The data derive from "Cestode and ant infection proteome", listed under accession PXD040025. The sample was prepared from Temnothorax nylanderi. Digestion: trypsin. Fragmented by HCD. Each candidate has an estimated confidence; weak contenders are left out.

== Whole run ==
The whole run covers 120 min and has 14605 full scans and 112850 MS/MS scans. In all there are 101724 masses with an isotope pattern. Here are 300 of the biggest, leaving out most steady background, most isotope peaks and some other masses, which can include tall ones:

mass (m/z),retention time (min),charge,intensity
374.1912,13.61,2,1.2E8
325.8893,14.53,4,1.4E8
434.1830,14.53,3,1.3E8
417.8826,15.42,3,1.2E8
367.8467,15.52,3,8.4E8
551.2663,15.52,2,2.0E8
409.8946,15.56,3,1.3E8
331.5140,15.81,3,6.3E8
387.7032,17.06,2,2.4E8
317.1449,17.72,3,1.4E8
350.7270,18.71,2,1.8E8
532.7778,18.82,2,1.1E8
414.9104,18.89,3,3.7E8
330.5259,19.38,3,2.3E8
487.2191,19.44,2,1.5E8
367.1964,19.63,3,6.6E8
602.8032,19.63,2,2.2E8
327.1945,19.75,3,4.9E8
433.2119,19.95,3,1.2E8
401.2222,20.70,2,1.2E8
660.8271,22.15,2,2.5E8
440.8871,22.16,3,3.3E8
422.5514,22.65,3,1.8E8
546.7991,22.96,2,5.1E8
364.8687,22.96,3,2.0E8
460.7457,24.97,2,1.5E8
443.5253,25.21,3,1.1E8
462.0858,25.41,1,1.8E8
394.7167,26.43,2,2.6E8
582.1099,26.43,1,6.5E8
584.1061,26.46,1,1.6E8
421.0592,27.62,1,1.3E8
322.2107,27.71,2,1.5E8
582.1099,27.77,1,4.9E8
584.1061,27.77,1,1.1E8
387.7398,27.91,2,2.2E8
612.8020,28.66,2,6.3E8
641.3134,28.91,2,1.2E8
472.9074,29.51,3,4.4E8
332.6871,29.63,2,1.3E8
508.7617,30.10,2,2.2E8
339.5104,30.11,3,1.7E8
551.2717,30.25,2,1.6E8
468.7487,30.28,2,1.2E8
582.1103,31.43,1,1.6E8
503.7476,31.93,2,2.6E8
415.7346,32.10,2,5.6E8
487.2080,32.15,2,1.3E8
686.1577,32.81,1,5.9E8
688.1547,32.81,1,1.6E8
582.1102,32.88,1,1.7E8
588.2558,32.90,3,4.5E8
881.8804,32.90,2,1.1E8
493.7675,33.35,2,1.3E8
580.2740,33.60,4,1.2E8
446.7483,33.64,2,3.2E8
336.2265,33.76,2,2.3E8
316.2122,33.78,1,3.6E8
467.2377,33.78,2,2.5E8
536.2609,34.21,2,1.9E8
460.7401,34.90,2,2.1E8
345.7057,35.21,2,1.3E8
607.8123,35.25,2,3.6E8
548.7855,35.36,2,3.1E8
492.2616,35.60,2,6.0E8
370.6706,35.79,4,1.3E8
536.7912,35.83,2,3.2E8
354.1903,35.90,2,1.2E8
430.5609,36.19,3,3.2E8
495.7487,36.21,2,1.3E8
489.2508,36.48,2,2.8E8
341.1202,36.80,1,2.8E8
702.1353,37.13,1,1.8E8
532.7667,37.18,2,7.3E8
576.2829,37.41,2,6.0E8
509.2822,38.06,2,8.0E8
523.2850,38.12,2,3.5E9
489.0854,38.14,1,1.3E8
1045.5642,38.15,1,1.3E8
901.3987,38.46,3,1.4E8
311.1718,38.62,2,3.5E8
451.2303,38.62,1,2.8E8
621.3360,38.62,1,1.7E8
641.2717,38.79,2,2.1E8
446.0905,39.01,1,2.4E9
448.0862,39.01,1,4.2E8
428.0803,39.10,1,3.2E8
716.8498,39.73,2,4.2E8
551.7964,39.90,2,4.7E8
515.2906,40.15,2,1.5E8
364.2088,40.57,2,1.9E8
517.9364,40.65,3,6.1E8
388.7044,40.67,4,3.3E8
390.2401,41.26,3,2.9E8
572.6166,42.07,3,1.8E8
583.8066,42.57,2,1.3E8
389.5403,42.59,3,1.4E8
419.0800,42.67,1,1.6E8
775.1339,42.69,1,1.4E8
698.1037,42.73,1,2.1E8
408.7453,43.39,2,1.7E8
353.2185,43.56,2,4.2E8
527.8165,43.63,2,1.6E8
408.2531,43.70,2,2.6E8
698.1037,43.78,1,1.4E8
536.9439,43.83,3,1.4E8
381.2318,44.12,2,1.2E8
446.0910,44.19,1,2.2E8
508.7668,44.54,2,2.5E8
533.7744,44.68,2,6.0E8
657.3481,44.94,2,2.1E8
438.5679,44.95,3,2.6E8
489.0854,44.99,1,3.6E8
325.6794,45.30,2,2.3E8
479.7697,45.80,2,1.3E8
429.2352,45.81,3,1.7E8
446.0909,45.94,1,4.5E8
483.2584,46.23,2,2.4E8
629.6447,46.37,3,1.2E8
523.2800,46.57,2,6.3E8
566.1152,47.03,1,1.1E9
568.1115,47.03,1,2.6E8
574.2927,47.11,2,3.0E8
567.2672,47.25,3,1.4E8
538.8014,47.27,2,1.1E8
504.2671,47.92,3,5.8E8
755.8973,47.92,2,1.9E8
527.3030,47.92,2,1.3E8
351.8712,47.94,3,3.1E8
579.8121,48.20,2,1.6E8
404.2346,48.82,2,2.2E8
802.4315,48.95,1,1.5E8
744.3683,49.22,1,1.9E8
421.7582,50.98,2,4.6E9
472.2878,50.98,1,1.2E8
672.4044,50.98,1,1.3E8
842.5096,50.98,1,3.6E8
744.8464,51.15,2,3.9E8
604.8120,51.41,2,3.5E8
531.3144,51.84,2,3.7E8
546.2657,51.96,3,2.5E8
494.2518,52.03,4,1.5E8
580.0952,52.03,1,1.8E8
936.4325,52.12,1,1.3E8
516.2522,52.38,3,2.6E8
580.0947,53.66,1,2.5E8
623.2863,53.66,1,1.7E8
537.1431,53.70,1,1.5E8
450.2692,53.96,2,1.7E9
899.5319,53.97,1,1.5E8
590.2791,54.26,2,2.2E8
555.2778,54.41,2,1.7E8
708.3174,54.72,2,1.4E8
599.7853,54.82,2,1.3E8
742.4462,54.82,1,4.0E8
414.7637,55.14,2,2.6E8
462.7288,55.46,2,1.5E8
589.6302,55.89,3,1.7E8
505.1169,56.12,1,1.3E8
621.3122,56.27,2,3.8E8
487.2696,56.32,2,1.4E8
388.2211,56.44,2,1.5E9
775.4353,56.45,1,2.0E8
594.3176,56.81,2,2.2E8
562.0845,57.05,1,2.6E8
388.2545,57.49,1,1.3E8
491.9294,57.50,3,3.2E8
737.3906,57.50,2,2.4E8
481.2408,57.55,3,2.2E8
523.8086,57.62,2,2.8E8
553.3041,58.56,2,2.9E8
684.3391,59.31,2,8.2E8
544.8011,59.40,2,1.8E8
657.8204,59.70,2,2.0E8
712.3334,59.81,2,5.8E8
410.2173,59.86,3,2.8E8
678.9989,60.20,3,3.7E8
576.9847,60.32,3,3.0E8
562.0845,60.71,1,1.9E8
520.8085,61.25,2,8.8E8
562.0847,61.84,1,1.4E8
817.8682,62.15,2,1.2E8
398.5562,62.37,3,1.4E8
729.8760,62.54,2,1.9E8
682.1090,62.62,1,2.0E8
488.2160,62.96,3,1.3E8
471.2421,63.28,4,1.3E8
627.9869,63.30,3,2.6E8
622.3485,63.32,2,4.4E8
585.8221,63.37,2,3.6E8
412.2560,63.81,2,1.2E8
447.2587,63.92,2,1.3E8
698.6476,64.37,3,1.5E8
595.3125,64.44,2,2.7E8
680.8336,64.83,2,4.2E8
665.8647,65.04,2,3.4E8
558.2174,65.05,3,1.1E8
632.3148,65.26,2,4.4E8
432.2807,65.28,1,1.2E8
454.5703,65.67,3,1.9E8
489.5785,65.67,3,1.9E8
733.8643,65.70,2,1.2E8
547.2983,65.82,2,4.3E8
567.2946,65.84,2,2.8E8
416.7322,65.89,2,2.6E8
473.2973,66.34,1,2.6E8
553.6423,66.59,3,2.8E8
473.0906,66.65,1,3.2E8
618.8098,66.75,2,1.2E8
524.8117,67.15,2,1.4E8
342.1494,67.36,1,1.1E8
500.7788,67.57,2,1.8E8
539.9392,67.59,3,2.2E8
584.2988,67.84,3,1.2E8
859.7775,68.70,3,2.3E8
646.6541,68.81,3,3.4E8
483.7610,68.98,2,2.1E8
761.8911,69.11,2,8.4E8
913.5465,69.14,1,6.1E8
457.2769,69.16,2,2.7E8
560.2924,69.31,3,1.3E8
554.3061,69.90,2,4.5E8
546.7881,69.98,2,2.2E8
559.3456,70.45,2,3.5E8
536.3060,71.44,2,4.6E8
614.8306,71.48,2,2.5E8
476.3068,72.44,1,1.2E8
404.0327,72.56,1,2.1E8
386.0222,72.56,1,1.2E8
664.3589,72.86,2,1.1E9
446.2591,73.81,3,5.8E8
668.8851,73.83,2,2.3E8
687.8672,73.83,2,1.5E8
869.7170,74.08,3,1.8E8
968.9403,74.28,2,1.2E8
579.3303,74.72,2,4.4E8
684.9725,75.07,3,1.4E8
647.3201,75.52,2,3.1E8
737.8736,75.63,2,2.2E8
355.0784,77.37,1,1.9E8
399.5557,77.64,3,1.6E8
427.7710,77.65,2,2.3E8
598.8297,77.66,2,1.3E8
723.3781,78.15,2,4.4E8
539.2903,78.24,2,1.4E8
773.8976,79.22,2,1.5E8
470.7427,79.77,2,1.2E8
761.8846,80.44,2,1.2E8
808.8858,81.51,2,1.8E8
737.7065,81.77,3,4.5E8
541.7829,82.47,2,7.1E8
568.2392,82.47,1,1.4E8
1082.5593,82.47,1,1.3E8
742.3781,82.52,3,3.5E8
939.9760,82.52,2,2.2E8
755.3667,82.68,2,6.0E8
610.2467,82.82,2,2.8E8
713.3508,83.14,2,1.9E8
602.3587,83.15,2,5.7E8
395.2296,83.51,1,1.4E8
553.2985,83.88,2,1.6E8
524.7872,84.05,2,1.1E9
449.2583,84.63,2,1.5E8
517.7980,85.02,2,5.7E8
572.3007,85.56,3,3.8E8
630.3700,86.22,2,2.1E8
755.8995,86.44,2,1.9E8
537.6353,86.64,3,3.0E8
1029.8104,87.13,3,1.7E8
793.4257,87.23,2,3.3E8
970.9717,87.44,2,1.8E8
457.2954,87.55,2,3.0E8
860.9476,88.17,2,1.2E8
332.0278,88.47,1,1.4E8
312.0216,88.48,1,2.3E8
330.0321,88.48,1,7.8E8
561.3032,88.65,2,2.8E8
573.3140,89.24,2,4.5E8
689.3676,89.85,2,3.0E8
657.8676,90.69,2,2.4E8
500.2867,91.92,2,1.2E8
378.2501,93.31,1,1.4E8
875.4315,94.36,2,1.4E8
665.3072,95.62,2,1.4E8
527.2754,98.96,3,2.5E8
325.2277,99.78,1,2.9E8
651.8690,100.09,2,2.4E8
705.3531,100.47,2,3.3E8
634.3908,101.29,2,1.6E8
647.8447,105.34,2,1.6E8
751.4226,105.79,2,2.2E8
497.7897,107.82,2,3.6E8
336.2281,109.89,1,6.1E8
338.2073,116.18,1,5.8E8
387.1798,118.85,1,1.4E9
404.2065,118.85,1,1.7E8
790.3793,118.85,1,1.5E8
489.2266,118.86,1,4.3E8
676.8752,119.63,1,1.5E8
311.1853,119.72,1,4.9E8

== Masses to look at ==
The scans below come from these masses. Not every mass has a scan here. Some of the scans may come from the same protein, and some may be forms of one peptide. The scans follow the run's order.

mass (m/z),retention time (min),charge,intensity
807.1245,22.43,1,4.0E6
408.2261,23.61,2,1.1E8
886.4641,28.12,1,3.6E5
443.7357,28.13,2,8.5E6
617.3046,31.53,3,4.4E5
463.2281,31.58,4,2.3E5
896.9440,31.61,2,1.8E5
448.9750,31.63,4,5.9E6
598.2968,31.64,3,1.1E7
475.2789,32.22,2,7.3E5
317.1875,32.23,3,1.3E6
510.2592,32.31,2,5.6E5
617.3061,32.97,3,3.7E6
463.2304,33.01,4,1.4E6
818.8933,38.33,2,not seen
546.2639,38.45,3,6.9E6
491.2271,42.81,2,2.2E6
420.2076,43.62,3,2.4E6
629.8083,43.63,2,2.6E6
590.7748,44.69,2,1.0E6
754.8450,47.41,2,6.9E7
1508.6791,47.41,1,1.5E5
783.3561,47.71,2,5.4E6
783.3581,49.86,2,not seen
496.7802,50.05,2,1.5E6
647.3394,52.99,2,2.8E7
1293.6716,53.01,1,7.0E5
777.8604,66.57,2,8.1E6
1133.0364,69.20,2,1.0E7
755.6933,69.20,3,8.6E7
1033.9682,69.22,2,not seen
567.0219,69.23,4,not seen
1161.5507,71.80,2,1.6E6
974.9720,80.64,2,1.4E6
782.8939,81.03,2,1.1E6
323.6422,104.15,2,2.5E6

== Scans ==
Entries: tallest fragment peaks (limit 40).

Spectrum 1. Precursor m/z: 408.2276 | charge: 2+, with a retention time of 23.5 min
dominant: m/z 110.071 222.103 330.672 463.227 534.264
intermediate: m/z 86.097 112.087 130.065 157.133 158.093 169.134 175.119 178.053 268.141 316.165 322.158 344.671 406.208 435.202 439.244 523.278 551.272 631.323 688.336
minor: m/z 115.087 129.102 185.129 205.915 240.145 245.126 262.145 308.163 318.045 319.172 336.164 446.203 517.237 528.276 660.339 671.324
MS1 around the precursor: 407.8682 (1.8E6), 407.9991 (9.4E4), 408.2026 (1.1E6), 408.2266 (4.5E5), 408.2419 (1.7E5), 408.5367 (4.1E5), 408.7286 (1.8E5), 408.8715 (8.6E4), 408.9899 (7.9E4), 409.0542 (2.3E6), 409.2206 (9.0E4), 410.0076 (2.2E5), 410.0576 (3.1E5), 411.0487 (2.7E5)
Peptide matches:
- LAPVC(+57.02)QK, doubtful
From: Vitellogenin (DBV15_01195, A0A4S2JB42, Temnothorax longispinosus), if the peptide is right
Annotated peaks: {"435.202": "y3", "631.323": "y5", "316.165": "y5^2", "185.129": "b2", "129.102": "y1-18", "157.133": "a2", "86.097": "immonium L/I"}

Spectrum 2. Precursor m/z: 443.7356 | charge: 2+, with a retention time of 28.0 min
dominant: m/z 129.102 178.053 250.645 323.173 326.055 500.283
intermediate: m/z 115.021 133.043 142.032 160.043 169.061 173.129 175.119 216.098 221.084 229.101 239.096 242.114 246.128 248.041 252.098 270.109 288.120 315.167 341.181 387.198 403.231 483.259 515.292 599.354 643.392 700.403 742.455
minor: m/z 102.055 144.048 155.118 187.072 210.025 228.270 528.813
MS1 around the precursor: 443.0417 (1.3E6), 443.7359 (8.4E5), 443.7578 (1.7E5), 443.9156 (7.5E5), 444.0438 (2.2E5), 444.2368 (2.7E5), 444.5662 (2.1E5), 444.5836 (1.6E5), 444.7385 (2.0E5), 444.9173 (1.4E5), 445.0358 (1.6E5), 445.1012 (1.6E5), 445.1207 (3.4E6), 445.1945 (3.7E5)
Peptide matches:
- EGTVPVER, confident
From: Vitellogenin (DBV15_01195, A0A4S2JB42, Temnothorax longispinosus)
Annotated peaks: {"175.119": "y1", "403.231": "y3", "500.283": "y4", "250.645": "y4^2", "599.354": "y5", "700.403": "y6", "187.072": "b2", "288.120": "b3", "483.259": "y4-17", "169.061": "b2-18", "270.109": "b3-18", "102.055": "a1"}

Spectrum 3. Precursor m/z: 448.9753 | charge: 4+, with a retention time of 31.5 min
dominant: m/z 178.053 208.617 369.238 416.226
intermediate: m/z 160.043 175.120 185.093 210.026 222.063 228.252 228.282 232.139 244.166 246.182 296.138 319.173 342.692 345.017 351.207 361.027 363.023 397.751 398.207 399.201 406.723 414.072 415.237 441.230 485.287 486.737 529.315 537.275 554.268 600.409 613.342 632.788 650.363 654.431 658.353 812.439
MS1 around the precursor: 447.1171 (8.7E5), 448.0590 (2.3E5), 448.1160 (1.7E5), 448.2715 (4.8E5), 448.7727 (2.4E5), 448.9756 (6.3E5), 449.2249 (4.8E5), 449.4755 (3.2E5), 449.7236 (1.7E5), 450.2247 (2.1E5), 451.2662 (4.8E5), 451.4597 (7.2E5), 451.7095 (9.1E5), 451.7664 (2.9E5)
Peptide matches:
- RKAEQAQC(+57.02)YELPSGR, confident
From: Vitellogenin (DBV15_01195, A0A4S2JB42, Temnothorax longispinosus)
Annotated peaks: {"175.120": "y1", "232.139": "y2", "319.173": "y3", "416.226": "y4", "208.617": "y4^2", "529.315": "y5", "658.353": "y6", "485.287": "b4", "613.342": "b5", "342.692": "b6^2", "812.439": "b7", "406.723": "b7^2", "486.737": "b8^2", "632.788": "b10^2", "399.201": "y4-17", "185.093": "int. PS"}

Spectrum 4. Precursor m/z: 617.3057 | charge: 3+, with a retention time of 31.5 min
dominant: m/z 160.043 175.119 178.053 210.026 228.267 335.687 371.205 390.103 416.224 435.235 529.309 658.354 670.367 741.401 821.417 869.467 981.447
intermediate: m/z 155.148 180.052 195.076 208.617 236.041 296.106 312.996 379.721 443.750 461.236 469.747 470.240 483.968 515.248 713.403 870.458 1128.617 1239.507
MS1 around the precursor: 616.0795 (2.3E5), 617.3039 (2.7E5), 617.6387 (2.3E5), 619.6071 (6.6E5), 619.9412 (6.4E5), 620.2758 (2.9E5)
Against scan 3, the neutral mass is about 57.02 Da heavier. Recurring here: scan 3's y1, y4, y4^2, y5 and y6. Shifted by that mass, divided by the ion's charge: that scan's b5 to 670.367, b6^2 to 371.205, b7 to 869.467, b7^2 to 435.235, b8^2 to 515.248.
Peptide matches:
- (+57.02)-RKAEQAQC(+57.02)YELPSGR, tentative
- RKAE(+57.02)QAQC(+57.02)YELPSGR, doubtful
- RK(+57.02)AEQAQC(+57.02)YELPSGR, doubtful
The fragments leave the site open.
From: Vitellogenin (DBV15_01195, A0A4S2JB42, Temnothorax longispinosus), if the peptide is right
Annotated peaks (top candidate): {"175.119": "y1", "416.224": "y4", "208.617": "y4^2", "529.309": "y5", "658.354": "y6", "821.417": "y7", "981.447": "y8", "670.367": "b5", "335.687": "b5^2", "741.401": "b6", "371.205": "b6^2", "869.467": "b7", "435.235": "b7^2", "515.248": "b8^2", "713.403": "a6"}

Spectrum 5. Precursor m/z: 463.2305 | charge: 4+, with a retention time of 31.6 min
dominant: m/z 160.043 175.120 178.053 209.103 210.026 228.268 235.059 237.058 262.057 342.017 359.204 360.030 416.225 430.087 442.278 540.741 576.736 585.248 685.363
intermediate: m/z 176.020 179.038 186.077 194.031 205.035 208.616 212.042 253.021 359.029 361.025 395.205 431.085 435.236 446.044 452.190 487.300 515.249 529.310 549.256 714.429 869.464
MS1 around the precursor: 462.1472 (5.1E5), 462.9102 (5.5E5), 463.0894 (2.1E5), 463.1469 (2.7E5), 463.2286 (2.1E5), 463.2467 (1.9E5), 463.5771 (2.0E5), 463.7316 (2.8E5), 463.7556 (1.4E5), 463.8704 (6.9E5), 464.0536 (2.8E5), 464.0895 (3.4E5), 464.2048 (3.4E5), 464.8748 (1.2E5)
Peptide matches:
- (+57.02)-RKAEQAQC(+57.02)YELPSGR, doubtful
- RKAE(+57.02)QAQC(+57.02)YELPSGR, doubtful
The fragments leave the site open.
From: Vitellogenin (DBV15_01195, A0A4S2JB42, Temnothorax longispinosus), if the peptide is right
Annotated peaks (top candidate): {"175.120": "y1", "416.225": "y4", "208.616": "y4^2", "529.310": "y5", "869.464": "b7", "435.236": "b7^2", "515.249": "b8^2"}

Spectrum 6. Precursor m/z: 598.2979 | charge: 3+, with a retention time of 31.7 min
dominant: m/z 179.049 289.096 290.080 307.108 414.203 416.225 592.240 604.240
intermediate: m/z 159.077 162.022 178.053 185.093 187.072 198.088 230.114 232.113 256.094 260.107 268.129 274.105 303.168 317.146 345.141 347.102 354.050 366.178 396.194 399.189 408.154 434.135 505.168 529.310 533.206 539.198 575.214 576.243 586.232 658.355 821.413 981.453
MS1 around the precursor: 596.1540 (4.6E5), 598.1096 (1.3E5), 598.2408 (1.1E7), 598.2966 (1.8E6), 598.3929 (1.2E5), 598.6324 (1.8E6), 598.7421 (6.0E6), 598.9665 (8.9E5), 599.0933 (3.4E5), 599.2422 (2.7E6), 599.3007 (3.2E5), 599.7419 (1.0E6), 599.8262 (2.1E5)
Same neutral mass as scan 3, in a different charge state and at about the same time. Recurring here: scan 3's y4, y5 and y6.
Peptide matches:
- RKAEQAQC(+57.02)YELPSGR, fairly confident
From: Vitellogenin (DBV15_01195, A0A4S2JB42, Temnothorax longispinosus)
Annotated peaks: {"416.225": "y4", "529.310": "y5", "658.355": "y6", "821.413": "y7", "981.453": "y8"}

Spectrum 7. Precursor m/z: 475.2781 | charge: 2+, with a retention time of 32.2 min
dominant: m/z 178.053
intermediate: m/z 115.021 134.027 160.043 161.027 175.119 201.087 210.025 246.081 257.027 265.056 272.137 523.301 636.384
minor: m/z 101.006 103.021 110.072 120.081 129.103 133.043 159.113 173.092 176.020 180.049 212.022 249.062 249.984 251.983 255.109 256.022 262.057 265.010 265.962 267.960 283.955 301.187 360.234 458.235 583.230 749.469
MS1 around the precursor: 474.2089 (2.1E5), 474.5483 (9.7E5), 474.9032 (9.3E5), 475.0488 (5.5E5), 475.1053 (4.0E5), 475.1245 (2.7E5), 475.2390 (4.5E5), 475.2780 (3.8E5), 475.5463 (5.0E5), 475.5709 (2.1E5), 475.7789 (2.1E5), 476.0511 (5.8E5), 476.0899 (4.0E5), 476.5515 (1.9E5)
Peptide matches:
- AELLYGKR, fairly confident
From: Vitellogenin (DBV15_01195, A0A4S2JB42, Temnothorax longispinosus)
Annotated peaks: {"175.119": "y1", "360.234": "y3", "523.301": "y4", "636.384": "y5", "749.469": "y6", "201.087": "b2", "173.092": "a2"}

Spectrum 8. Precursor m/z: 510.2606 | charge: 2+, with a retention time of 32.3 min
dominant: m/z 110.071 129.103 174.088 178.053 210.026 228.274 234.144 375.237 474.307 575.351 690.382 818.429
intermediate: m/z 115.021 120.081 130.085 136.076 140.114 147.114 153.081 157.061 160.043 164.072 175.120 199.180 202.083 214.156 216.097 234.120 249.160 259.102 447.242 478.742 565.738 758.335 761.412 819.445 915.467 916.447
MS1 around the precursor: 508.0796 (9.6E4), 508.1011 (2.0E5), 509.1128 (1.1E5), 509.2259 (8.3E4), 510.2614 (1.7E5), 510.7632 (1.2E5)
Peptide matches:
- NSGADTVSIR, confident
From: Vitellogenin (DBV15_01195, A0A4S2JB42, Temnothorax longispinosus)
Annotated peaks: {"175.120": "y1", "375.237": "y3", "474.307": "y4", "575.351": "y5", "690.382": "y6", "761.412": "y7", "818.429": "y8", "202.083": "b2", "259.102": "b3", "174.088": "a2", "216.097": "int. SGA"}

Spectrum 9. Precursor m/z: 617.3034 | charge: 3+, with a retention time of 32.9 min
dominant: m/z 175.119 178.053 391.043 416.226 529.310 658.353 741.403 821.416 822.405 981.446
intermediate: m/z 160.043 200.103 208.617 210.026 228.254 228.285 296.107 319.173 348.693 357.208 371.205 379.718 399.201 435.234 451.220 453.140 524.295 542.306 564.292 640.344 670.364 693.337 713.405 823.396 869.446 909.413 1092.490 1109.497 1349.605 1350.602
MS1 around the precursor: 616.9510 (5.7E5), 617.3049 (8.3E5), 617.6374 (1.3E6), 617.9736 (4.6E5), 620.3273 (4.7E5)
Relative to scan 3, the neutral mass is about 57.02 Da heavier. Shared peaks include that scan's y1, y3, y4, y4^2, y5 and y6. Moved by the same mass, divided by the ion's charge: that scan's b4 to 542.306, b5 to 670.364, b6^2 to 371.205, b7^2 to 435.234.
Peptide matches:
- (+57.02)-RKAEQAQC(+57.02)YELPSGR, leaning
From: Vitellogenin (DBV15_01195, A0A4S2JB42, Temnothorax longispinosus), if the peptide is right
Annotated peaks: {"175.119": "y1", "319.173": "y3", "416.226": "y4", "208.617": "y4^2", "529.310": "y5", "658.353": "y6", "821.416": "y7", "981.446": "y8", "1109.497": "y9", "542.306": "b4", "670.364": "b5", "741.403": "b6", "371.205": "b6^2", "435.234": "b7^2", "399.201": "y4-17", "200.103": "y4-17^2", "640.344": "y6-18", "524.295": "b4-18", "713.405": "a6"}

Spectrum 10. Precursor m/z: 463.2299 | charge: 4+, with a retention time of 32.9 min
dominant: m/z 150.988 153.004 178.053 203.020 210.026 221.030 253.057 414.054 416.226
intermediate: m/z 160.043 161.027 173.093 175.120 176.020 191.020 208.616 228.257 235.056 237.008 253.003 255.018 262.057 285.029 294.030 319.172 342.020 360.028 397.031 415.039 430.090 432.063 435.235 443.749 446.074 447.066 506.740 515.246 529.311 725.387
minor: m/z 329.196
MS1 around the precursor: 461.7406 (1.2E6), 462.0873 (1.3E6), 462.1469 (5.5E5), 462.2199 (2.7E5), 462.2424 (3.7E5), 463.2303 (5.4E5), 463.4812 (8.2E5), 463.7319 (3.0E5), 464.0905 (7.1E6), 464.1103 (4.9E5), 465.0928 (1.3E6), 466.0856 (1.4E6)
Peptide matches:
- (+57.02)-RKAEQAQC(+57.02)YELPSGR, doubtful
From: Vitellogenin (DBV15_01195, A0A4S2JB42, Temnothorax longispinosus), if the peptide is right
Annotated peaks: {"175.120": "y1", "319.172": "y3", "416.226": "y4", "208.616": "y4^2", "529.311": "y5", "435.235": "b7^2", "515.246": "b8^2", "506.740": "b8-17^2"}

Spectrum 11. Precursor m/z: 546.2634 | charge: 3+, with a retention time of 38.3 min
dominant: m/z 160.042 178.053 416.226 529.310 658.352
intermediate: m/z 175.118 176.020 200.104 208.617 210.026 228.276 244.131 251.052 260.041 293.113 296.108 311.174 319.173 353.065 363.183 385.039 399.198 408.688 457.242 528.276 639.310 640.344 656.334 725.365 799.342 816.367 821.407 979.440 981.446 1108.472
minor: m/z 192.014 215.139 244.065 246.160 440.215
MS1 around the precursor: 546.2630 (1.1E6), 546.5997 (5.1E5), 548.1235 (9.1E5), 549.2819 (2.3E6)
Relative to scan 6, this peptide measures about 156.10 Da lighter. The peaks in common include scan 6's y4, y5, y6, y7 and y8.
Peptide matches:
- KAEQAQC(+57.02)YELPSGR, confident
From: Vitellogenin (DBV15_01195, A0A4S2JB42, Temnothorax longispinosus)
Annotated peaks: {"175.118": "y1", "319.173": "y3", "416.226": "y4", "208.617": "y4^2", "529.310": "y5", "658.352": "y6", "821.407": "y7", "981.446": "y8", "457.242": "b4", "528.276": "b5", "656.334": "b6", "816.367": "b7", "408.688": "b7^2", "979.440": "b8", "1108.472": "b9", "399.198": "y4-17", "200.104": "y4-17^2", "640.344": "y6-18", "311.174": "b3-18", "440.215": "b4-17", "639.310": "b6-17", "799.342": "b7-17", "293.113": "int. YE"}

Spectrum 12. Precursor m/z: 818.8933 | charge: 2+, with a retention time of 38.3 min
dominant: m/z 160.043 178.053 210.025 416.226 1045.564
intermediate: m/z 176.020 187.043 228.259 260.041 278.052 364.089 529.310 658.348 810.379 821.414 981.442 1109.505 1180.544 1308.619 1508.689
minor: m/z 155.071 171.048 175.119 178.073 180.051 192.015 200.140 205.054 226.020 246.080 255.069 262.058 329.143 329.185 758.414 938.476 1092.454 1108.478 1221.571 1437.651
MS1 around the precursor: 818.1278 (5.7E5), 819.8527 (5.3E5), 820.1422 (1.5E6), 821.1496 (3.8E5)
Same neutral mass as scan 11, at another charge and at about the same time. The peaks in common include scan 11's b9, y1, y4, y5, y6, y7 and y8.
Peptide matches:
- KAEQAQC(+57.02)YELPSGR, confident
From: Vitellogenin (DBV15_01195, A0A4S2JB42, Temnothorax longispinosus)
Annotated peaks: {"175.119": "y1", "416.226": "y4", "529.310": "y5", "658.348": "y6", "821.414": "y7", "981.442": "y8", "1109.505": "y9", "1180.544": "y10", "1308.619": "y11", "1437.651": "y12", "1508.689": "y13", "200.140": "b2", "329.185": "b3", "1108.478": "b9", "1221.571": "b10", "810.379": "precursor-17^2"}

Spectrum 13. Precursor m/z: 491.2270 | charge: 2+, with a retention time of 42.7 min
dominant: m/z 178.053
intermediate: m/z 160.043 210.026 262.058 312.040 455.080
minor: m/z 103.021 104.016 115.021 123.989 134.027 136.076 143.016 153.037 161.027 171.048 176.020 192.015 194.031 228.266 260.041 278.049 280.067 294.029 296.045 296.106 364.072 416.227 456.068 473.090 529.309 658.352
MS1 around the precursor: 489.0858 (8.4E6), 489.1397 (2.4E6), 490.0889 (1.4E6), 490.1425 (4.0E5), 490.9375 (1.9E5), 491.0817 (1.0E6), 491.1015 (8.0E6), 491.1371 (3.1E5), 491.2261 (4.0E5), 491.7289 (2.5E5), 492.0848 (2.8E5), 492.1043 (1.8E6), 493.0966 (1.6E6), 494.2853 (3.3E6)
Against scan 11, the neutral mass is about 655.33 Da lighter. Recurring here: that scan's y4, y5 and y6.
Peptide matches:
- C(+57.02)YELPSGR, leaning
From: Vitellogenin (DBV15_01195, A0A4S2JB42, Temnothorax longispinosus), if the peptide is right
Annotated peaks: {"416.227": "y4", "529.309": "y5", "658.352": "y6", "296.106": "a2", "136.076": "immonium Y"}

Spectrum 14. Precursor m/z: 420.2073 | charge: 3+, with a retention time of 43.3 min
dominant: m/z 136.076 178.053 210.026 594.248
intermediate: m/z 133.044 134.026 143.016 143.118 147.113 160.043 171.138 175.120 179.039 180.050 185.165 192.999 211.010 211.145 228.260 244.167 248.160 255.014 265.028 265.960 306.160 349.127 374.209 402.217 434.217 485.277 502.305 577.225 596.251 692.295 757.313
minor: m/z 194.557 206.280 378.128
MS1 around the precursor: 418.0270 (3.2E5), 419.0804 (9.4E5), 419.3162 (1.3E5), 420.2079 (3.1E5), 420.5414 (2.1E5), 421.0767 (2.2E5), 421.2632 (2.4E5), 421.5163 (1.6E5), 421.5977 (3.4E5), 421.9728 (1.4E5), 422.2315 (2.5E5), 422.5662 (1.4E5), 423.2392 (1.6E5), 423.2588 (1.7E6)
Peptide matches:
- KYPLYC(+57.02)QMR, confident
From: Vitellogenin (DBV15_01195, A0A4S2JB42, Temnothorax longispinosus)
Annotated peaks: {"175.120": "y1", "306.160": "y2", "434.217": "y3", "594.248": "y4", "757.313": "y5", "502.305": "b4", "577.225": "y4-17", "485.277": "b4-17", "374.209": "int. YPL", "133.044": "immonium C(cam)", "136.076": "immonium Y"}

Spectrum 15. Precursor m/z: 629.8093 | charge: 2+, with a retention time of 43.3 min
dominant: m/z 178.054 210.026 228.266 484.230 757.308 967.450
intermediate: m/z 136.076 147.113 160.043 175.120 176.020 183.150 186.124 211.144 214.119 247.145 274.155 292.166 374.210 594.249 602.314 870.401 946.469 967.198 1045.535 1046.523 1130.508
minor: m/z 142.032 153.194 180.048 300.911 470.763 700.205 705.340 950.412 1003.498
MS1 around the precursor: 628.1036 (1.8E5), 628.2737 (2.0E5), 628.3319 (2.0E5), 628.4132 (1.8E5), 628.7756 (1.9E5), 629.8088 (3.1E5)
Same neutral mass as scan 14, in a different charge state and at about the same time. Recurring here: scan 14's y1, y4 and y5.
Peptide matches:
- KYPLYC(+57.02)QMR, confident
From: Vitellogenin (DBV15_01195, A0A4S2JB42, Temnothorax longispinosus)
Annotated peaks: {"175.120": "y1", "594.249": "y4", "757.308": "y5", "870.401": "y6", "967.450": "y7", "484.230": "y7^2", "1130.508": "y8", "292.166": "b2", "950.412": "y7-17", "274.155": "b2-18", "183.150": "int. PL-28", "211.144": "int. PL", "374.210": "int. YPL", "136.076": "immonium Y"}

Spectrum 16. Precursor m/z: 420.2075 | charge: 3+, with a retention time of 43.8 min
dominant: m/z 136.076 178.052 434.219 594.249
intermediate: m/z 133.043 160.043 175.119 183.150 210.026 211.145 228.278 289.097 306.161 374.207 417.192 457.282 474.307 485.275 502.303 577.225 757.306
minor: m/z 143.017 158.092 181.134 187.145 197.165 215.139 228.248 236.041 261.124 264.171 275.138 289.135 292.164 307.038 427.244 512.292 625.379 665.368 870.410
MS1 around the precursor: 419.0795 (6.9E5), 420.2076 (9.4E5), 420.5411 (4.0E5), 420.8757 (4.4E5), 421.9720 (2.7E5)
Same precursor as scan 14. Shared peaks include scan 14's b4, y1, y2, y3, y4 and y5.
Peptide matches:
- KYPLYC(+57.02)QMR, confident
From: Vitellogenin (DBV15_01195, A0A4S2JB42, Temnothorax longispinosus)
Annotated peaks: {"175.119": "y1", "306.161": "y2", "434.219": "y3", "594.249": "y4", "757.306": "y5", "870.410": "y6", "292.164": "b2", "502.303": "b4", "665.368": "b5", "158.092": "y1-17", "289.135": "y2-17", "417.192": "y3-17", "577.225": "y4-17", "275.138": "b2-17", "485.275": "b4-17", "264.171": "a2", "474.307": "a4", "183.150": "int. PL-28", "211.145": "int. PL", "261.124": "int. YP", "289.097": "int. C(+57.02)Q", "374.207": "int. YPL", "133.043": "immonium C(cam)", "136.076": "immonium Y"}

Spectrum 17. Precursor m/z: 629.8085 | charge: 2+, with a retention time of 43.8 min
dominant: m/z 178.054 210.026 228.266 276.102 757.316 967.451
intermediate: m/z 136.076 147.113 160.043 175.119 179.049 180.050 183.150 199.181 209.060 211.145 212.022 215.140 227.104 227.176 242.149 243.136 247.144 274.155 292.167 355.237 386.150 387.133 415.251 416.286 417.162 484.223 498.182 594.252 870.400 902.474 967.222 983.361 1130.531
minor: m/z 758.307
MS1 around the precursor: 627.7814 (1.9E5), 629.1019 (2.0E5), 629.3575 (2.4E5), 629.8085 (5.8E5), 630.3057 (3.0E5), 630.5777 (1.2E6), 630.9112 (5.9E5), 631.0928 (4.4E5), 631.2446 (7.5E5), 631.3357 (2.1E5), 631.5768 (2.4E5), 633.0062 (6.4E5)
The same precursor as scan 15. Shared peaks include scan 15's b2, y1, y4, y5, y6 and y7.
Peptide matches:
- KYPLYC(+57.02)QMR, confident
From: Vitellogenin (DBV15_01195, A0A4S2JB42, Temnothorax longispinosus)
Annotated peaks: {"175.119": "y1", "594.252": "y4", "757.316": "y5", "870.400": "y6", "967.451": "y7", "292.167": "b2", "274.155": "b2-18", "136.076": "immonium Y"}

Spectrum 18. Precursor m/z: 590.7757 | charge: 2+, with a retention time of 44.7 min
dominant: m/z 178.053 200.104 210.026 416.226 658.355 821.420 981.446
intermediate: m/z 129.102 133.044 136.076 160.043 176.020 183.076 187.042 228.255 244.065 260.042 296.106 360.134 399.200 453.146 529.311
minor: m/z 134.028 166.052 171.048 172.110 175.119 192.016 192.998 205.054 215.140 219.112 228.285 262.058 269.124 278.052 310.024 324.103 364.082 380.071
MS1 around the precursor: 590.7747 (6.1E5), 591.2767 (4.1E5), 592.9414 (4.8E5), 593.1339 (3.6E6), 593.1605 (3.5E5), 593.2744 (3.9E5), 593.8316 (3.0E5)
Compared with scan 11, this peptide measures about 456.23 Da lighter. Recurring here: scan 11's y1, y4, y5, y6, y7 and y8. Moved by the same mass: scan 11's b6 to 200.104 (b2 here), b7 to 360.134 (b3 here).
Peptide matches:
- AQC(+57.02)YELPSGR, confident
From: Vitellogenin (DBV15_01195, A0A4S2JB42, Temnothorax longispinosus)
Annotated peaks: {"175.119": "y1", "416.226": "y4", "529.311": "y5", "658.355": "y6", "821.420": "y7", "981.446": "y8", "200.104": "b2", "360.134": "b3", "399.200": "y4-17", "183.076": "b2-17", "172.110": "a2", "296.106": "int. C(+57.02)Y-28", "324.103": "int. C(+57.02)Y", "453.146": "int. C(+57.02)YE", "133.044": "immonium C(cam)", "136.076": "immonium Y"}

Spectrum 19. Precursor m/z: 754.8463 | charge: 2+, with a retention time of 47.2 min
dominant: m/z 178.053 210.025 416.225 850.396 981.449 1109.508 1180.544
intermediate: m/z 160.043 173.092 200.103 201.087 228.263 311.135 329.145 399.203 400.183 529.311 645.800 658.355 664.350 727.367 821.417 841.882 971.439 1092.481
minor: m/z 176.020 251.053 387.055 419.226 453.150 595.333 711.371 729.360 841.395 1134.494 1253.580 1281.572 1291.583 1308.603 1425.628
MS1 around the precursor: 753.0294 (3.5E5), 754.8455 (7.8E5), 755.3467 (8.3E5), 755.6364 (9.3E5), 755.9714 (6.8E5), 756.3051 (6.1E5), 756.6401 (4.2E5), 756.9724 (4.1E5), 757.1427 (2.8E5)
Relative to scan 11, the neutral mass is about 128.09 Da lighter. The peaks in common include that scan's y4, y5, y6, y7 and y8. Shifted by that mass: scan 11's b4 to 329.145 (b3 here), b5 to 400.183 (b4 here).
Peptide matches:
- AEQAQC(+57.02)YELPSGR, confident
From: Vitellogenin (DBV15_01195, A0A4S2JB42, Temnothorax longispinosus)
Annotated peaks: {"416.225": "y4", "529.311": "y5", "658.355": "y6", "821.417": "y7", "981.449": "y8", "1109.508": "y9", "1180.544": "y10", "1308.603": "y11", "201.087": "b2", "329.145": "b3", "400.183": "b4", "399.203": "y4-17", "1092.481": "y9-17", "1291.583": "y11-17", "645.800": "y11-18^2", "311.135": "b3-18", "173.092": "a2", "200.103": "int. QA"}

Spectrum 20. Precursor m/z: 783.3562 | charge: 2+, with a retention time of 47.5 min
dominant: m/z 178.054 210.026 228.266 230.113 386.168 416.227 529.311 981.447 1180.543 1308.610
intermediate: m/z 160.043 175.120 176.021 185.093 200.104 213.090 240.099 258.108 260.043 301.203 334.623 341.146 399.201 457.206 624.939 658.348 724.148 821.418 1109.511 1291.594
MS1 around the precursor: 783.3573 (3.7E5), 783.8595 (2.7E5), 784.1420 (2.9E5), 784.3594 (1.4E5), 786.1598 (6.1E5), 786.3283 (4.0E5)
Against scan 19, the neutral mass is about 57.02 Da heavier. The peaks in common include that scan's y4, y5, y6, y7, y8, y9, y10 and y11. Shifted by that mass: that scan's b2 to 258.108, b3 to 386.168, b4 to 457.206.
Peptide matches:
- (+57.02)-AEQAQC(+57.02)YELPSGR, tentative
- AE(+57.02)QAQC(+57.02)YELPSGR, doubtful
The fragments leave the site open.
From: Vitellogenin (DBV15_01195, A0A4S2JB42, Temnothorax longispinosus), if the peptide is right
Annotated peaks (top candidate): {"175.120": "y1", "416.227": "y4", "529.311": "y5", "658.348": "y6", "821.418": "y7", "981.447": "y8", "1109.511": "y9", "1180.543": "y10", "1308.610": "y11", "258.108": "b2", "386.168": "b3", "457.206": "b4", "399.201": "y4-17", "240.099": "b2-18", "230.113": "a2", "185.093": "int. PS", "200.104": "int. QA"}

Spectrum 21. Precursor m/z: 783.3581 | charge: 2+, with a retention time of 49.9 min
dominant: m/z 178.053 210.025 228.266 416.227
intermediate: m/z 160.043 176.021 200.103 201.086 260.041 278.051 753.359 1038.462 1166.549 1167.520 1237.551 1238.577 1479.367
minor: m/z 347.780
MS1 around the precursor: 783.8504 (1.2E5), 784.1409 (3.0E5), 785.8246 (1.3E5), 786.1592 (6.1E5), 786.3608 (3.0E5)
Peptide matches:
- AEQAQC(+57.02)YE(+57.02)LPSGR, tentative
From: Vitellogenin (DBV15_01195, A0A4S2JB42, Temnothorax longispinosus), if the peptide is right
Annotated peaks: {"416.227": "y4", "1038.462": "y8", "1166.549": "y9", "1237.551": "y10", "201.086": "b2"}

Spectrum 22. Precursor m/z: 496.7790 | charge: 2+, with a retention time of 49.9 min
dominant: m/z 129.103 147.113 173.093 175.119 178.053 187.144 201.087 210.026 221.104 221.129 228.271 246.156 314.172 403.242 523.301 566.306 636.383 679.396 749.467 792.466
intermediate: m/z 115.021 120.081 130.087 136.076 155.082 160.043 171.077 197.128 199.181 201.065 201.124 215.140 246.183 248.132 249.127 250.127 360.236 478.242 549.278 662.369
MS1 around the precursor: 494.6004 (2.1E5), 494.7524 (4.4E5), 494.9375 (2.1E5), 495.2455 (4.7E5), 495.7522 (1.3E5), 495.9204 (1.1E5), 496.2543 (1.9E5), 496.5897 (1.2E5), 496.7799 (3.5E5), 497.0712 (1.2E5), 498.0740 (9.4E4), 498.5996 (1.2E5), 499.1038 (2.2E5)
Compared with scan 7, the neutral mass is about 43.00 Da heavier. Recurring here: that scan's b2 and y1. Shifted by that mass: that scan's y3 to 403.242, y4 to 566.306, y5 to 679.396.
Peptide matches:
- AELLYGK(+43.01)R, fairly confident
From: Vitellogenin (DBV15_01195, A0A4S2JB42, Temnothorax longispinosus)
Annotated peaks: {"175.119": "y1", "403.242": "y3", "566.306": "y4", "679.396": "y5", "201.087": "b2", "314.172": "b3", "549.278": "y4-17", "662.369": "y5-17", "173.093": "a2", "136.076": "immonium Y"}

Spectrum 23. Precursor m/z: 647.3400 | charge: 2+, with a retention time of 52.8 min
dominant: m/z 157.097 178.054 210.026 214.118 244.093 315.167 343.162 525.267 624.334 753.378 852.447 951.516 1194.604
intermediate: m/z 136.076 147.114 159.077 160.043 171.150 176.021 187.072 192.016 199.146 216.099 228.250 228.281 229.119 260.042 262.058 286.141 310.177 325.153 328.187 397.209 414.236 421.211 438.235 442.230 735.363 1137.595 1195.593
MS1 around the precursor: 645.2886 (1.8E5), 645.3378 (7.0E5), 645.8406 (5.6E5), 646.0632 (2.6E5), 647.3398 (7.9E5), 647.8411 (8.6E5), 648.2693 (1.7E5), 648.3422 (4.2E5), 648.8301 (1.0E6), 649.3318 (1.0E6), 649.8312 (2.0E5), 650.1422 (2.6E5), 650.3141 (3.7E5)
Peptide matches:
- VGGQ(+0.98)VVEVSQYK, confident
From: Vitellogenin (DBV15_01195, A0A4S2JB42, Temnothorax longispinosus)
Annotated peaks: {"147.114": "y1", "310.177": "y2", "438.235": "y3", "525.267": "y4", "624.334": "y5", "753.378": "y6", "852.447": "y7", "951.516": "y8", "1194.604": "y11", "157.097": "b2", "214.118": "b3", "343.162": "b4", "442.230": "b5", "421.211": "y3-17", "735.363": "y6-18", "325.153": "b4-18", "315.167": "a4", "414.236": "a5", "159.077": "int. GQ(+0.98)-28", "171.150": "int. VV-28", "187.072": "int. GQ(+0.98)", "199.146": "int. VV", "216.099": "int. SQ", "229.119": "int. Q(+0.98)V", "244.093": "int. GGQ(+0.98)", "286.141": "int. GQ(+0.98)V", "328.187": "int. Q(+0.98)VV", "136.076": "immonium Y"}

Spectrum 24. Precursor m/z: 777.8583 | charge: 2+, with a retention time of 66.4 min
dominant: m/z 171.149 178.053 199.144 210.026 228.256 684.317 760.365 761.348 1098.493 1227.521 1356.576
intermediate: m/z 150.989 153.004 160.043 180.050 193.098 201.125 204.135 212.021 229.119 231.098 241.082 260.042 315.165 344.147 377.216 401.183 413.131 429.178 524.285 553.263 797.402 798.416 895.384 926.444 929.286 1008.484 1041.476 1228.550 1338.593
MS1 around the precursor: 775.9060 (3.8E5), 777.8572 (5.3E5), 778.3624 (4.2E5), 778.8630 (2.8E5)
Peptide matches:
- VVEEGDELC(+57.02)FTTR, confident
From: Vitellogenin (DBV15_01195, A0A4S2JB42, Temnothorax longispinosus)
Annotated peaks: {"377.216": "y3", "524.285": "y4", "684.317": "y5", "797.402": "y6", "926.444": "y7", "1041.476": "y8", "1098.493": "y9", "1356.576": "y11", "199.144": "b2", "171.149": "a2"}

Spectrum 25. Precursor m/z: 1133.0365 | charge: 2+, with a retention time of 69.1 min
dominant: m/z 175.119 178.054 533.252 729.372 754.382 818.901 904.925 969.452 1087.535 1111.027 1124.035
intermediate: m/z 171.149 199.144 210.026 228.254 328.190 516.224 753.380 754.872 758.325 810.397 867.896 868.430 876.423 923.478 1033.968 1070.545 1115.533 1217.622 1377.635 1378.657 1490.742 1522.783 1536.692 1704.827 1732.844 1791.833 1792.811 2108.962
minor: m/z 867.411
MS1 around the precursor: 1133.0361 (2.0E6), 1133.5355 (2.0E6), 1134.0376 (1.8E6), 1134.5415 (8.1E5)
Peptide matches:
- VVEEGDELC(+57.02)FTTRPVPTC(+57.02)R, confident
From: Vitellogenin (DBV15_01195, A0A4S2JB42, Temnothorax longispinosus)
Annotated peaks: {"175.119": "y1", "533.252": "y4", "729.372": "y6", "754.382": "y12^2", "818.901": "y13^2", "876.423": "y14^2", "904.925": "y15^2", "969.452": "y16^2", "1033.968": "y17^2", "199.144": "b2", "328.190": "b3", "758.325": "b7", "1536.692": "b13", "1732.844": "b15", "516.224": "y4-17", "1070.545": "y9-17", "1217.622": "y10-17", "1377.635": "y11-17", "1490.742": "y12-17", "810.397": "y13-17^2", "867.411": "y14-18^2", "867.896": "y14-17^2", "1791.833": "y15-17", "171.149": "a2", "1704.827": "a15", "1124.035": "precursor-18^2"}

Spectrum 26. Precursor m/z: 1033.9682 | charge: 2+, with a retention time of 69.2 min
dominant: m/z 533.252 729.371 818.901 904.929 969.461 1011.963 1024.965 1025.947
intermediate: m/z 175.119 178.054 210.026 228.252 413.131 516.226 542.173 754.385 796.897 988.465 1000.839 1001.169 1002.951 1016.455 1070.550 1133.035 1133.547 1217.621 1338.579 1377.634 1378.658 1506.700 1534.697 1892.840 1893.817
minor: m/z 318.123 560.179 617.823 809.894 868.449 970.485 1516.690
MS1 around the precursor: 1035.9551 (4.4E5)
Relative to scan 25, this peptide measures about 198.14 Da lighter. The peaks in common include scan 25's y1, y4, y6, y12^2, y13^2, y15^2 and y16^2. Moved by the same mass: that scan's b7 to 560.179 (b5 here), b13 to 1338.579 (b11 here), b15 to 1534.697 (b13 here).
Peptide matches:
- EEGDELC(+57.02)FTTRPVPTC(+57.02)R, confident
From: Vitellogenin (DBV15_01195, A0A4S2JB42, Temnothorax longispinosus)
Annotated peaks: {"175.119": "y1", "533.252": "y4", "729.371": "y6", "617.823": "y10^2", "754.385": "y12^2", "818.901": "y13^2", "904.929": "y15^2", "969.461": "y16^2", "560.179": "b5", "1338.579": "b11", "1534.697": "b13", "1892.840": "b16", "318.123": "y2-17", "516.226": "y4-17", "868.449": "y7-17", "1070.550": "y9-17", "1217.621": "y10-17", "1377.634": "y11-17", "809.894": "y13-18^2", "413.131": "b4-18", "542.173": "b5-18", "1516.690": "b13-18", "1506.700": "a13", "1024.965": "precursor-18^2"}

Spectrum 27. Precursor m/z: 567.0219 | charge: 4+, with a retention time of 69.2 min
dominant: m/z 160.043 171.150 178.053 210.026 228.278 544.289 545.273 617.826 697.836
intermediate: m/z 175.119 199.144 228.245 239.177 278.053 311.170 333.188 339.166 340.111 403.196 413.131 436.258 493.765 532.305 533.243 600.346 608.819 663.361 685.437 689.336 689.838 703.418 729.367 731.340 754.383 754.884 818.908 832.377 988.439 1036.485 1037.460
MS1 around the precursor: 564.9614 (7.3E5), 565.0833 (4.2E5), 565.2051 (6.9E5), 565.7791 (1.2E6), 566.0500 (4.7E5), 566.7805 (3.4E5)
Same neutral mass as scan 25, at another charge and at about the same time. Recurring here: that scan's b2, y1, y4, y6, y12^2 and y13^2.
Peptide matches:
- VVEEGDELC(+57.02)FTTRPVPTC(+57.02)R, confident
From: Vitellogenin (DBV15_01195, A0A4S2JB42, Temnothorax longispinosus)
Annotated peaks: {"175.119": "y1", "533.243": "y4", "729.367": "y6", "493.765": "y8^2", "544.289": "y9^2", "617.826": "y10^2", "697.836": "y11^2", "754.383": "y12^2", "818.908": "y13^2", "199.144": "b2", "608.819": "y10-18^2", "689.336": "y11-17^2", "1037.460": "b18-17^2", "171.150": "a2", "689.838": "y11-17^2 M+1", "754.884": "y12^2 M+1"}

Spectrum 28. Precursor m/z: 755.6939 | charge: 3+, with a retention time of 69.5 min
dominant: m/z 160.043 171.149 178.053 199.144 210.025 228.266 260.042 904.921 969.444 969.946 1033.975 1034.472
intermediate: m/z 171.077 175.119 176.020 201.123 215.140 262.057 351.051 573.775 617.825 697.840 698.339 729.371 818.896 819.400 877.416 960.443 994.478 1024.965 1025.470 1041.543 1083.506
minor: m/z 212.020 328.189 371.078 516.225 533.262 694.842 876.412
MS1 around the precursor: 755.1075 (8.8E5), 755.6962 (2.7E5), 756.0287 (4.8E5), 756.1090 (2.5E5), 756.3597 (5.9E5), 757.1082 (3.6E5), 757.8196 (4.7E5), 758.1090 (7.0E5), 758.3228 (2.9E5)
The same neutral mass as scan 27, in a different charge state and at about the same time. Shared peaks include scan 27's b2, y1, y6, y10^2, y11^2 and y13^2.
Peptide matches:
- VVEEGDELC(+57.02)FTTRPVPTC(+57.02)R, confident
From: Vitellogenin (DBV15_01195, A0A4S2JB42, Temnothorax longispinosus)
Annotated peaks: {"175.119": "y1", "729.371": "y6", "617.825": "y10^2", "697.840": "y11^2", "818.896": "y13^2", "876.412": "y14^2", "904.921": "y15^2", "969.444": "y16^2", "1033.975": "y17^2", "1083.506": "y18^2", "199.144": "b2", "328.189": "b3", "516.225": "y4-17", "960.443": "y16-18^2", "1024.965": "y17-18^2", "1025.470": "y17-17^2", "171.149": "a2", "819.400": "y13^2 M+1", "969.946": "y16^2 M+1", "1034.472": "y17^2 M+1"}

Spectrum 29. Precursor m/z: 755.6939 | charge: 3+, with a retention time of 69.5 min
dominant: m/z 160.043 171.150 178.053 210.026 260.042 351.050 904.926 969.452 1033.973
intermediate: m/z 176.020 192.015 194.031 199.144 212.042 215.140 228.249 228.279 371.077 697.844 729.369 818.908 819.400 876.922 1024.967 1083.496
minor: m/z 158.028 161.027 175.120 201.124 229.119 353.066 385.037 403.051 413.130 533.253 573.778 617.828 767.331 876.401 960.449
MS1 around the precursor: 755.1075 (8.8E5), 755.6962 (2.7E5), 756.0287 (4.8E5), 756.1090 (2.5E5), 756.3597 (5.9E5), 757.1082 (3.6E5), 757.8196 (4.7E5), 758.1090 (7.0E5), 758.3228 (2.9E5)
Same precursor as scan 28 and at about the same time. The peaks in common include that scan's y10^2, y11^2, y13^2, y14^2, y15^2, y16^2, y17^2 and y18^2.
Peptide matches:
- VVEEGDELC(+57.02)FTTRPVPTC(+57.02)R, confident
From: Vitellogenin (DBV15_01195, A0A4S2JB42, Temnothorax longispinosus)
Annotated peaks: {"175.120": "y1", "533.253": "y4", "729.369": "y6", "617.828": "y10^2", "697.844": "y11^2", "818.908": "y13^2", "876.401": "y14^2", "904.926": "y15^2", "969.452": "y16^2", "1033.973": "y17^2", "1083.496": "y18^2", "199.144": "b2", "960.449": "y16-18^2", "1024.967": "y17-18^2", "171.150": "a2"}

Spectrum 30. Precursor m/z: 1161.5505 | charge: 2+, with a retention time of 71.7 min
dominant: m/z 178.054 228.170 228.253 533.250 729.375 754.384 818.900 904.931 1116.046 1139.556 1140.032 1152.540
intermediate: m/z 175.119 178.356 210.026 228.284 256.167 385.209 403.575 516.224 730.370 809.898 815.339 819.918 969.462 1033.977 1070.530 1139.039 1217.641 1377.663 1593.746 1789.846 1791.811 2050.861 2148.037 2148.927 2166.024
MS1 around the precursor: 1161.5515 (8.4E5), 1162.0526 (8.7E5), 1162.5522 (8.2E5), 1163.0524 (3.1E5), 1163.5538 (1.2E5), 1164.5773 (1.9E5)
Relative to scan 28, the neutral mass is about 57.03 Da heavier. The peaks in common include scan 28's y1, y6, y13^2, y15^2, y16^2 and y17^2. Moved by the same mass: that scan's b2 to 256.167, b3 to 385.209.
Peptide matches:
- (+57.02)-VVEEGDELC(+57.02)FTTRPVPTC(+57.02)R, leaning
From: Vitellogenin (DBV15_01195, A0A4S2JB42, Temnothorax longispinosus), if the peptide is right
Annotated peaks: {"175.119": "y1", "533.250": "y4", "729.375": "y6", "754.384": "y12^2", "818.900": "y13^2", "904.931": "y15^2", "969.462": "y16^2", "1033.977": "y17^2", "2166.024": "y18", "256.167": "b2", "385.209": "b3", "815.339": "b7", "1593.746": "b13", "1789.846": "b15", "516.224": "y4-17", "1070.530": "y9-17", "1377.663": "y11-17", "809.898": "y13-18^2", "1791.811": "y15-17", "2148.037": "y18-18", "228.170": "a2", "1152.540": "precursor-18^2"}

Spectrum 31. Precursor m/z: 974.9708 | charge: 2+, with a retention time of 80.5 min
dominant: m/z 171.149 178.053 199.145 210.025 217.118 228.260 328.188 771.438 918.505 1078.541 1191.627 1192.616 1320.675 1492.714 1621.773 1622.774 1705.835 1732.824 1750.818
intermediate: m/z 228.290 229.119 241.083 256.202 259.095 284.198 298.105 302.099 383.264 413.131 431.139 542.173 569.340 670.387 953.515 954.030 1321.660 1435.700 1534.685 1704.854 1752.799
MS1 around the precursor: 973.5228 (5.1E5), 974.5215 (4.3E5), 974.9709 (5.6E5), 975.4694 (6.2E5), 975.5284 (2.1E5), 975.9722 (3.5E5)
Against scan 25, this peptide measures about 316.13 Da lighter. Shared peaks include scan 25's b2, b3 and b15. Shifted by that mass: scan 25's y4 to 217.118 (y2 here).
Peptide matches:
- VVEEGDELC(+57.02)FTTRPVPT, confident
From: Vitellogenin (DBV15_01195, A0A4S2JB42, Temnothorax longispinosus)
Annotated peaks: {"217.118": "y2", "569.340": "y5", "670.387": "y6", "771.438": "y7", "918.505": "y8", "1078.541": "y9", "1191.627": "y10", "1320.675": "y11", "1435.700": "y12", "1492.714": "y13", "1621.773": "y14", "1750.818": "y15", "199.145": "b2", "328.188": "b3", "1732.824": "b15", "171.149": "a2", "229.119": "int. VE", "241.083": "int. EE-18", "259.095": "int. EE", "302.099": "int. EGD", "431.139": "int. EEGD", "1622.774": "y14 M+1"}

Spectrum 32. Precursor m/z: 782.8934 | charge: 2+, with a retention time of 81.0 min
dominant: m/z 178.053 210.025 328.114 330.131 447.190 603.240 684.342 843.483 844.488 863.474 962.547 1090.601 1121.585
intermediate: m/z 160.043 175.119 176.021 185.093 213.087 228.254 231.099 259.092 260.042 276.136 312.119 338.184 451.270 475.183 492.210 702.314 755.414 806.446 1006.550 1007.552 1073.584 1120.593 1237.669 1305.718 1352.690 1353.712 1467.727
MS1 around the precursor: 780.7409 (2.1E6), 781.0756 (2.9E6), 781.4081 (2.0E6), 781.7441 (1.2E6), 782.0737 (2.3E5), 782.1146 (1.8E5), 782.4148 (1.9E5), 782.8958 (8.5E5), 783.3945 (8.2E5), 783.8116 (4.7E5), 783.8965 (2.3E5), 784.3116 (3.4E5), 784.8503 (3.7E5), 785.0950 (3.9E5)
Peptide matches:
- PDDFQVGQNIIYR, confident
From: Vitellogenin (DBV15_01195, A0A4S2JB42, Temnothorax longispinosus)
Annotated peaks: {"175.119": "y1", "338.184": "y2", "451.270": "y3", "806.446": "y6", "863.474": "y7", "962.547": "y8", "1090.601": "y9", "1237.669": "y10", "1352.690": "y11", "1467.727": "y12", "213.087": "b2", "328.114": "b3", "475.183": "b4", "603.240": "b5", "702.314": "b6", "1073.584": "y9-17", "185.093": "a2", "447.190": "a4", "276.136": "int. FQ"}

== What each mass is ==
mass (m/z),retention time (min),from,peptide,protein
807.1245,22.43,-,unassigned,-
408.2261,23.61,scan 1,LAPVC(+57.02)QK (only a guess),"Vitellogenin (A0A4S2JB42), if the peptide is right"
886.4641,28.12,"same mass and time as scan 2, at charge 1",EGTVPVER,Vitellogenin (A0A4S2JB42)
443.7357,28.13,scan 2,EGTVPVER,Vitellogenin (A0A4S2JB42)
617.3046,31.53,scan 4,(+57.02)-RKAEQAQC(+57.02)YELPSGR (uncertain),"Vitellogenin (A0A4S2JB42), if the peptide is right"
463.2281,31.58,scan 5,(+57.02)-RKAEQAQC(+57.02)YELPSGR (only a guess),"Vitellogenin (A0A4S2JB42), if the peptide is right"
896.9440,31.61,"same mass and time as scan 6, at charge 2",RKAEQAQC(+57.02)YELPSGR,Vitellogenin (A0A4S2JB42)
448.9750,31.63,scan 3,RKAEQAQC(+57.02)YELPSGR,Vitellogenin (A0A4S2JB42)
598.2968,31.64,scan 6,RKAEQAQC(+57.02)YELPSGR,Vitellogenin (A0A4S2JB42)
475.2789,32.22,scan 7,AELLYGKR,Vitellogenin (A0A4S2JB42)
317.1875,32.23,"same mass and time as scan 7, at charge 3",AELLYGKR,Vitellogenin (A0A4S2JB42)
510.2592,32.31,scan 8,NSGADTVSIR,Vitellogenin (A0A4S2JB42)
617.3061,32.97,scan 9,(+57.02)-RKAEQAQC(+57.02)YELPSGR (uncertain),"Vitellogenin (A0A4S2JB42), if the peptide is right"
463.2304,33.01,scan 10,(+57.02)-RKAEQAQC(+57.02)YELPSGR (only a guess),"Vitellogenin (A0A4S2JB42), if the peptide is right"
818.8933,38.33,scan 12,KAEQAQC(+57.02)YELPSGR,Vitellogenin (A0A4S2JB42)
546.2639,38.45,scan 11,KAEQAQC(+57.02)YELPSGR,Vitellogenin (A0A4S2JB42)
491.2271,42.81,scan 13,C(+57.02)YELPSGR (uncertain),"Vitellogenin (A0A4S2JB42), if the peptide is right"
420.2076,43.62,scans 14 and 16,KYPLYC(+57.02)QMR,Vitellogenin (A0A4S2JB42)
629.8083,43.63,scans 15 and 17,KYPLYC(+57.02)QMR,Vitellogenin (A0A4S2JB42)
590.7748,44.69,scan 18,AQC(+57.02)YELPSGR,Vitellogenin (A0A4S2JB42)
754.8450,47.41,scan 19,AEQAQC(+57.02)YELPSGR,Vitellogenin (A0A4S2JB42)
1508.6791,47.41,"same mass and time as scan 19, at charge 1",AEQAQC(+57.02)YELPSGR,Vitellogenin (A0A4S2JB42)
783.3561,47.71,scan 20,(+57.02)-AEQAQC(+57.02)YELPSGR (uncertain),"Vitellogenin (A0A4S2JB42), if the peptide is right"
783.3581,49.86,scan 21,AEQAQC(+57.02)YE(+57.02)LPSGR (only a guess),"Vitellogenin (A0A4S2JB42), if the peptide is right"
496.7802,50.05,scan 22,AELLYGK(+43.01)R,Vitellogenin (A0A4S2JB42)
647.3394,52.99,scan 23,VGGQ(+0.98)VVEVSQYK,Vitellogenin (A0A4S2JB42)
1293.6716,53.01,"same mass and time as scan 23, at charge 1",VGGQ(+0.98)VVEVSQYK,Vitellogenin (A0A4S2JB42)
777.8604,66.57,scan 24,VVEEGDELC(+57.02)FTTR,Vitellogenin (A0A4S2JB42)
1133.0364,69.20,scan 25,VVEEGDELC(+57.02)FTTRPVPTC(+57.02)R,Vitellogenin (A0A4S2JB42)
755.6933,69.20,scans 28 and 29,VVEEGDELC(+57.02)FTTRPVPTC(+57.02)R,Vitellogenin (A0A4S2JB42)
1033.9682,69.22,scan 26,EEGDELC(+57.02)FTTRPVPTC(+57.02)R,Vitellogenin (A0A4S2JB42)
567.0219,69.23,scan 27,VVEEGDELC(+57.02)FTTRPVPTC(+57.02)R,Vitellogenin (A0A4S2JB42)
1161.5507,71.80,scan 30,(+57.02)-VVEEGDELC(+57.02)FTTRPVPTC(+57.02)R (uncertain),"Vitellogenin (A0A4S2JB42), if the peptide is right"
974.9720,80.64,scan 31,VVEEGDELC(+57.02)FTTRPVPT,Vitellogenin (A0A4S2JB42)
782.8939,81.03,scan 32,PDDFQVGQNIIYR,Vitellogenin (A0A4S2JB42)
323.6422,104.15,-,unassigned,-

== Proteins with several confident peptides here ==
- Scans 2, 3, 6, 7, 8, 11, 12, 14, 15, 16, 17, 18, 19, 22, 23, 24, 25, 26, 27, 28, 29, 31 and 32: 14 peptides of Vitellogenin (DBV15_01195, A0A4S2JB42, Temnothorax longispinosus). These scans cover residues 892-899, 993-1002, 1055-1066, 1139-1153, 1204-1216, 1219-1245 and 1249-1257 of its 4541 residues. Scans 1, 4, 5, 9, 10, 13, 20, 21 and 30 may belong here too.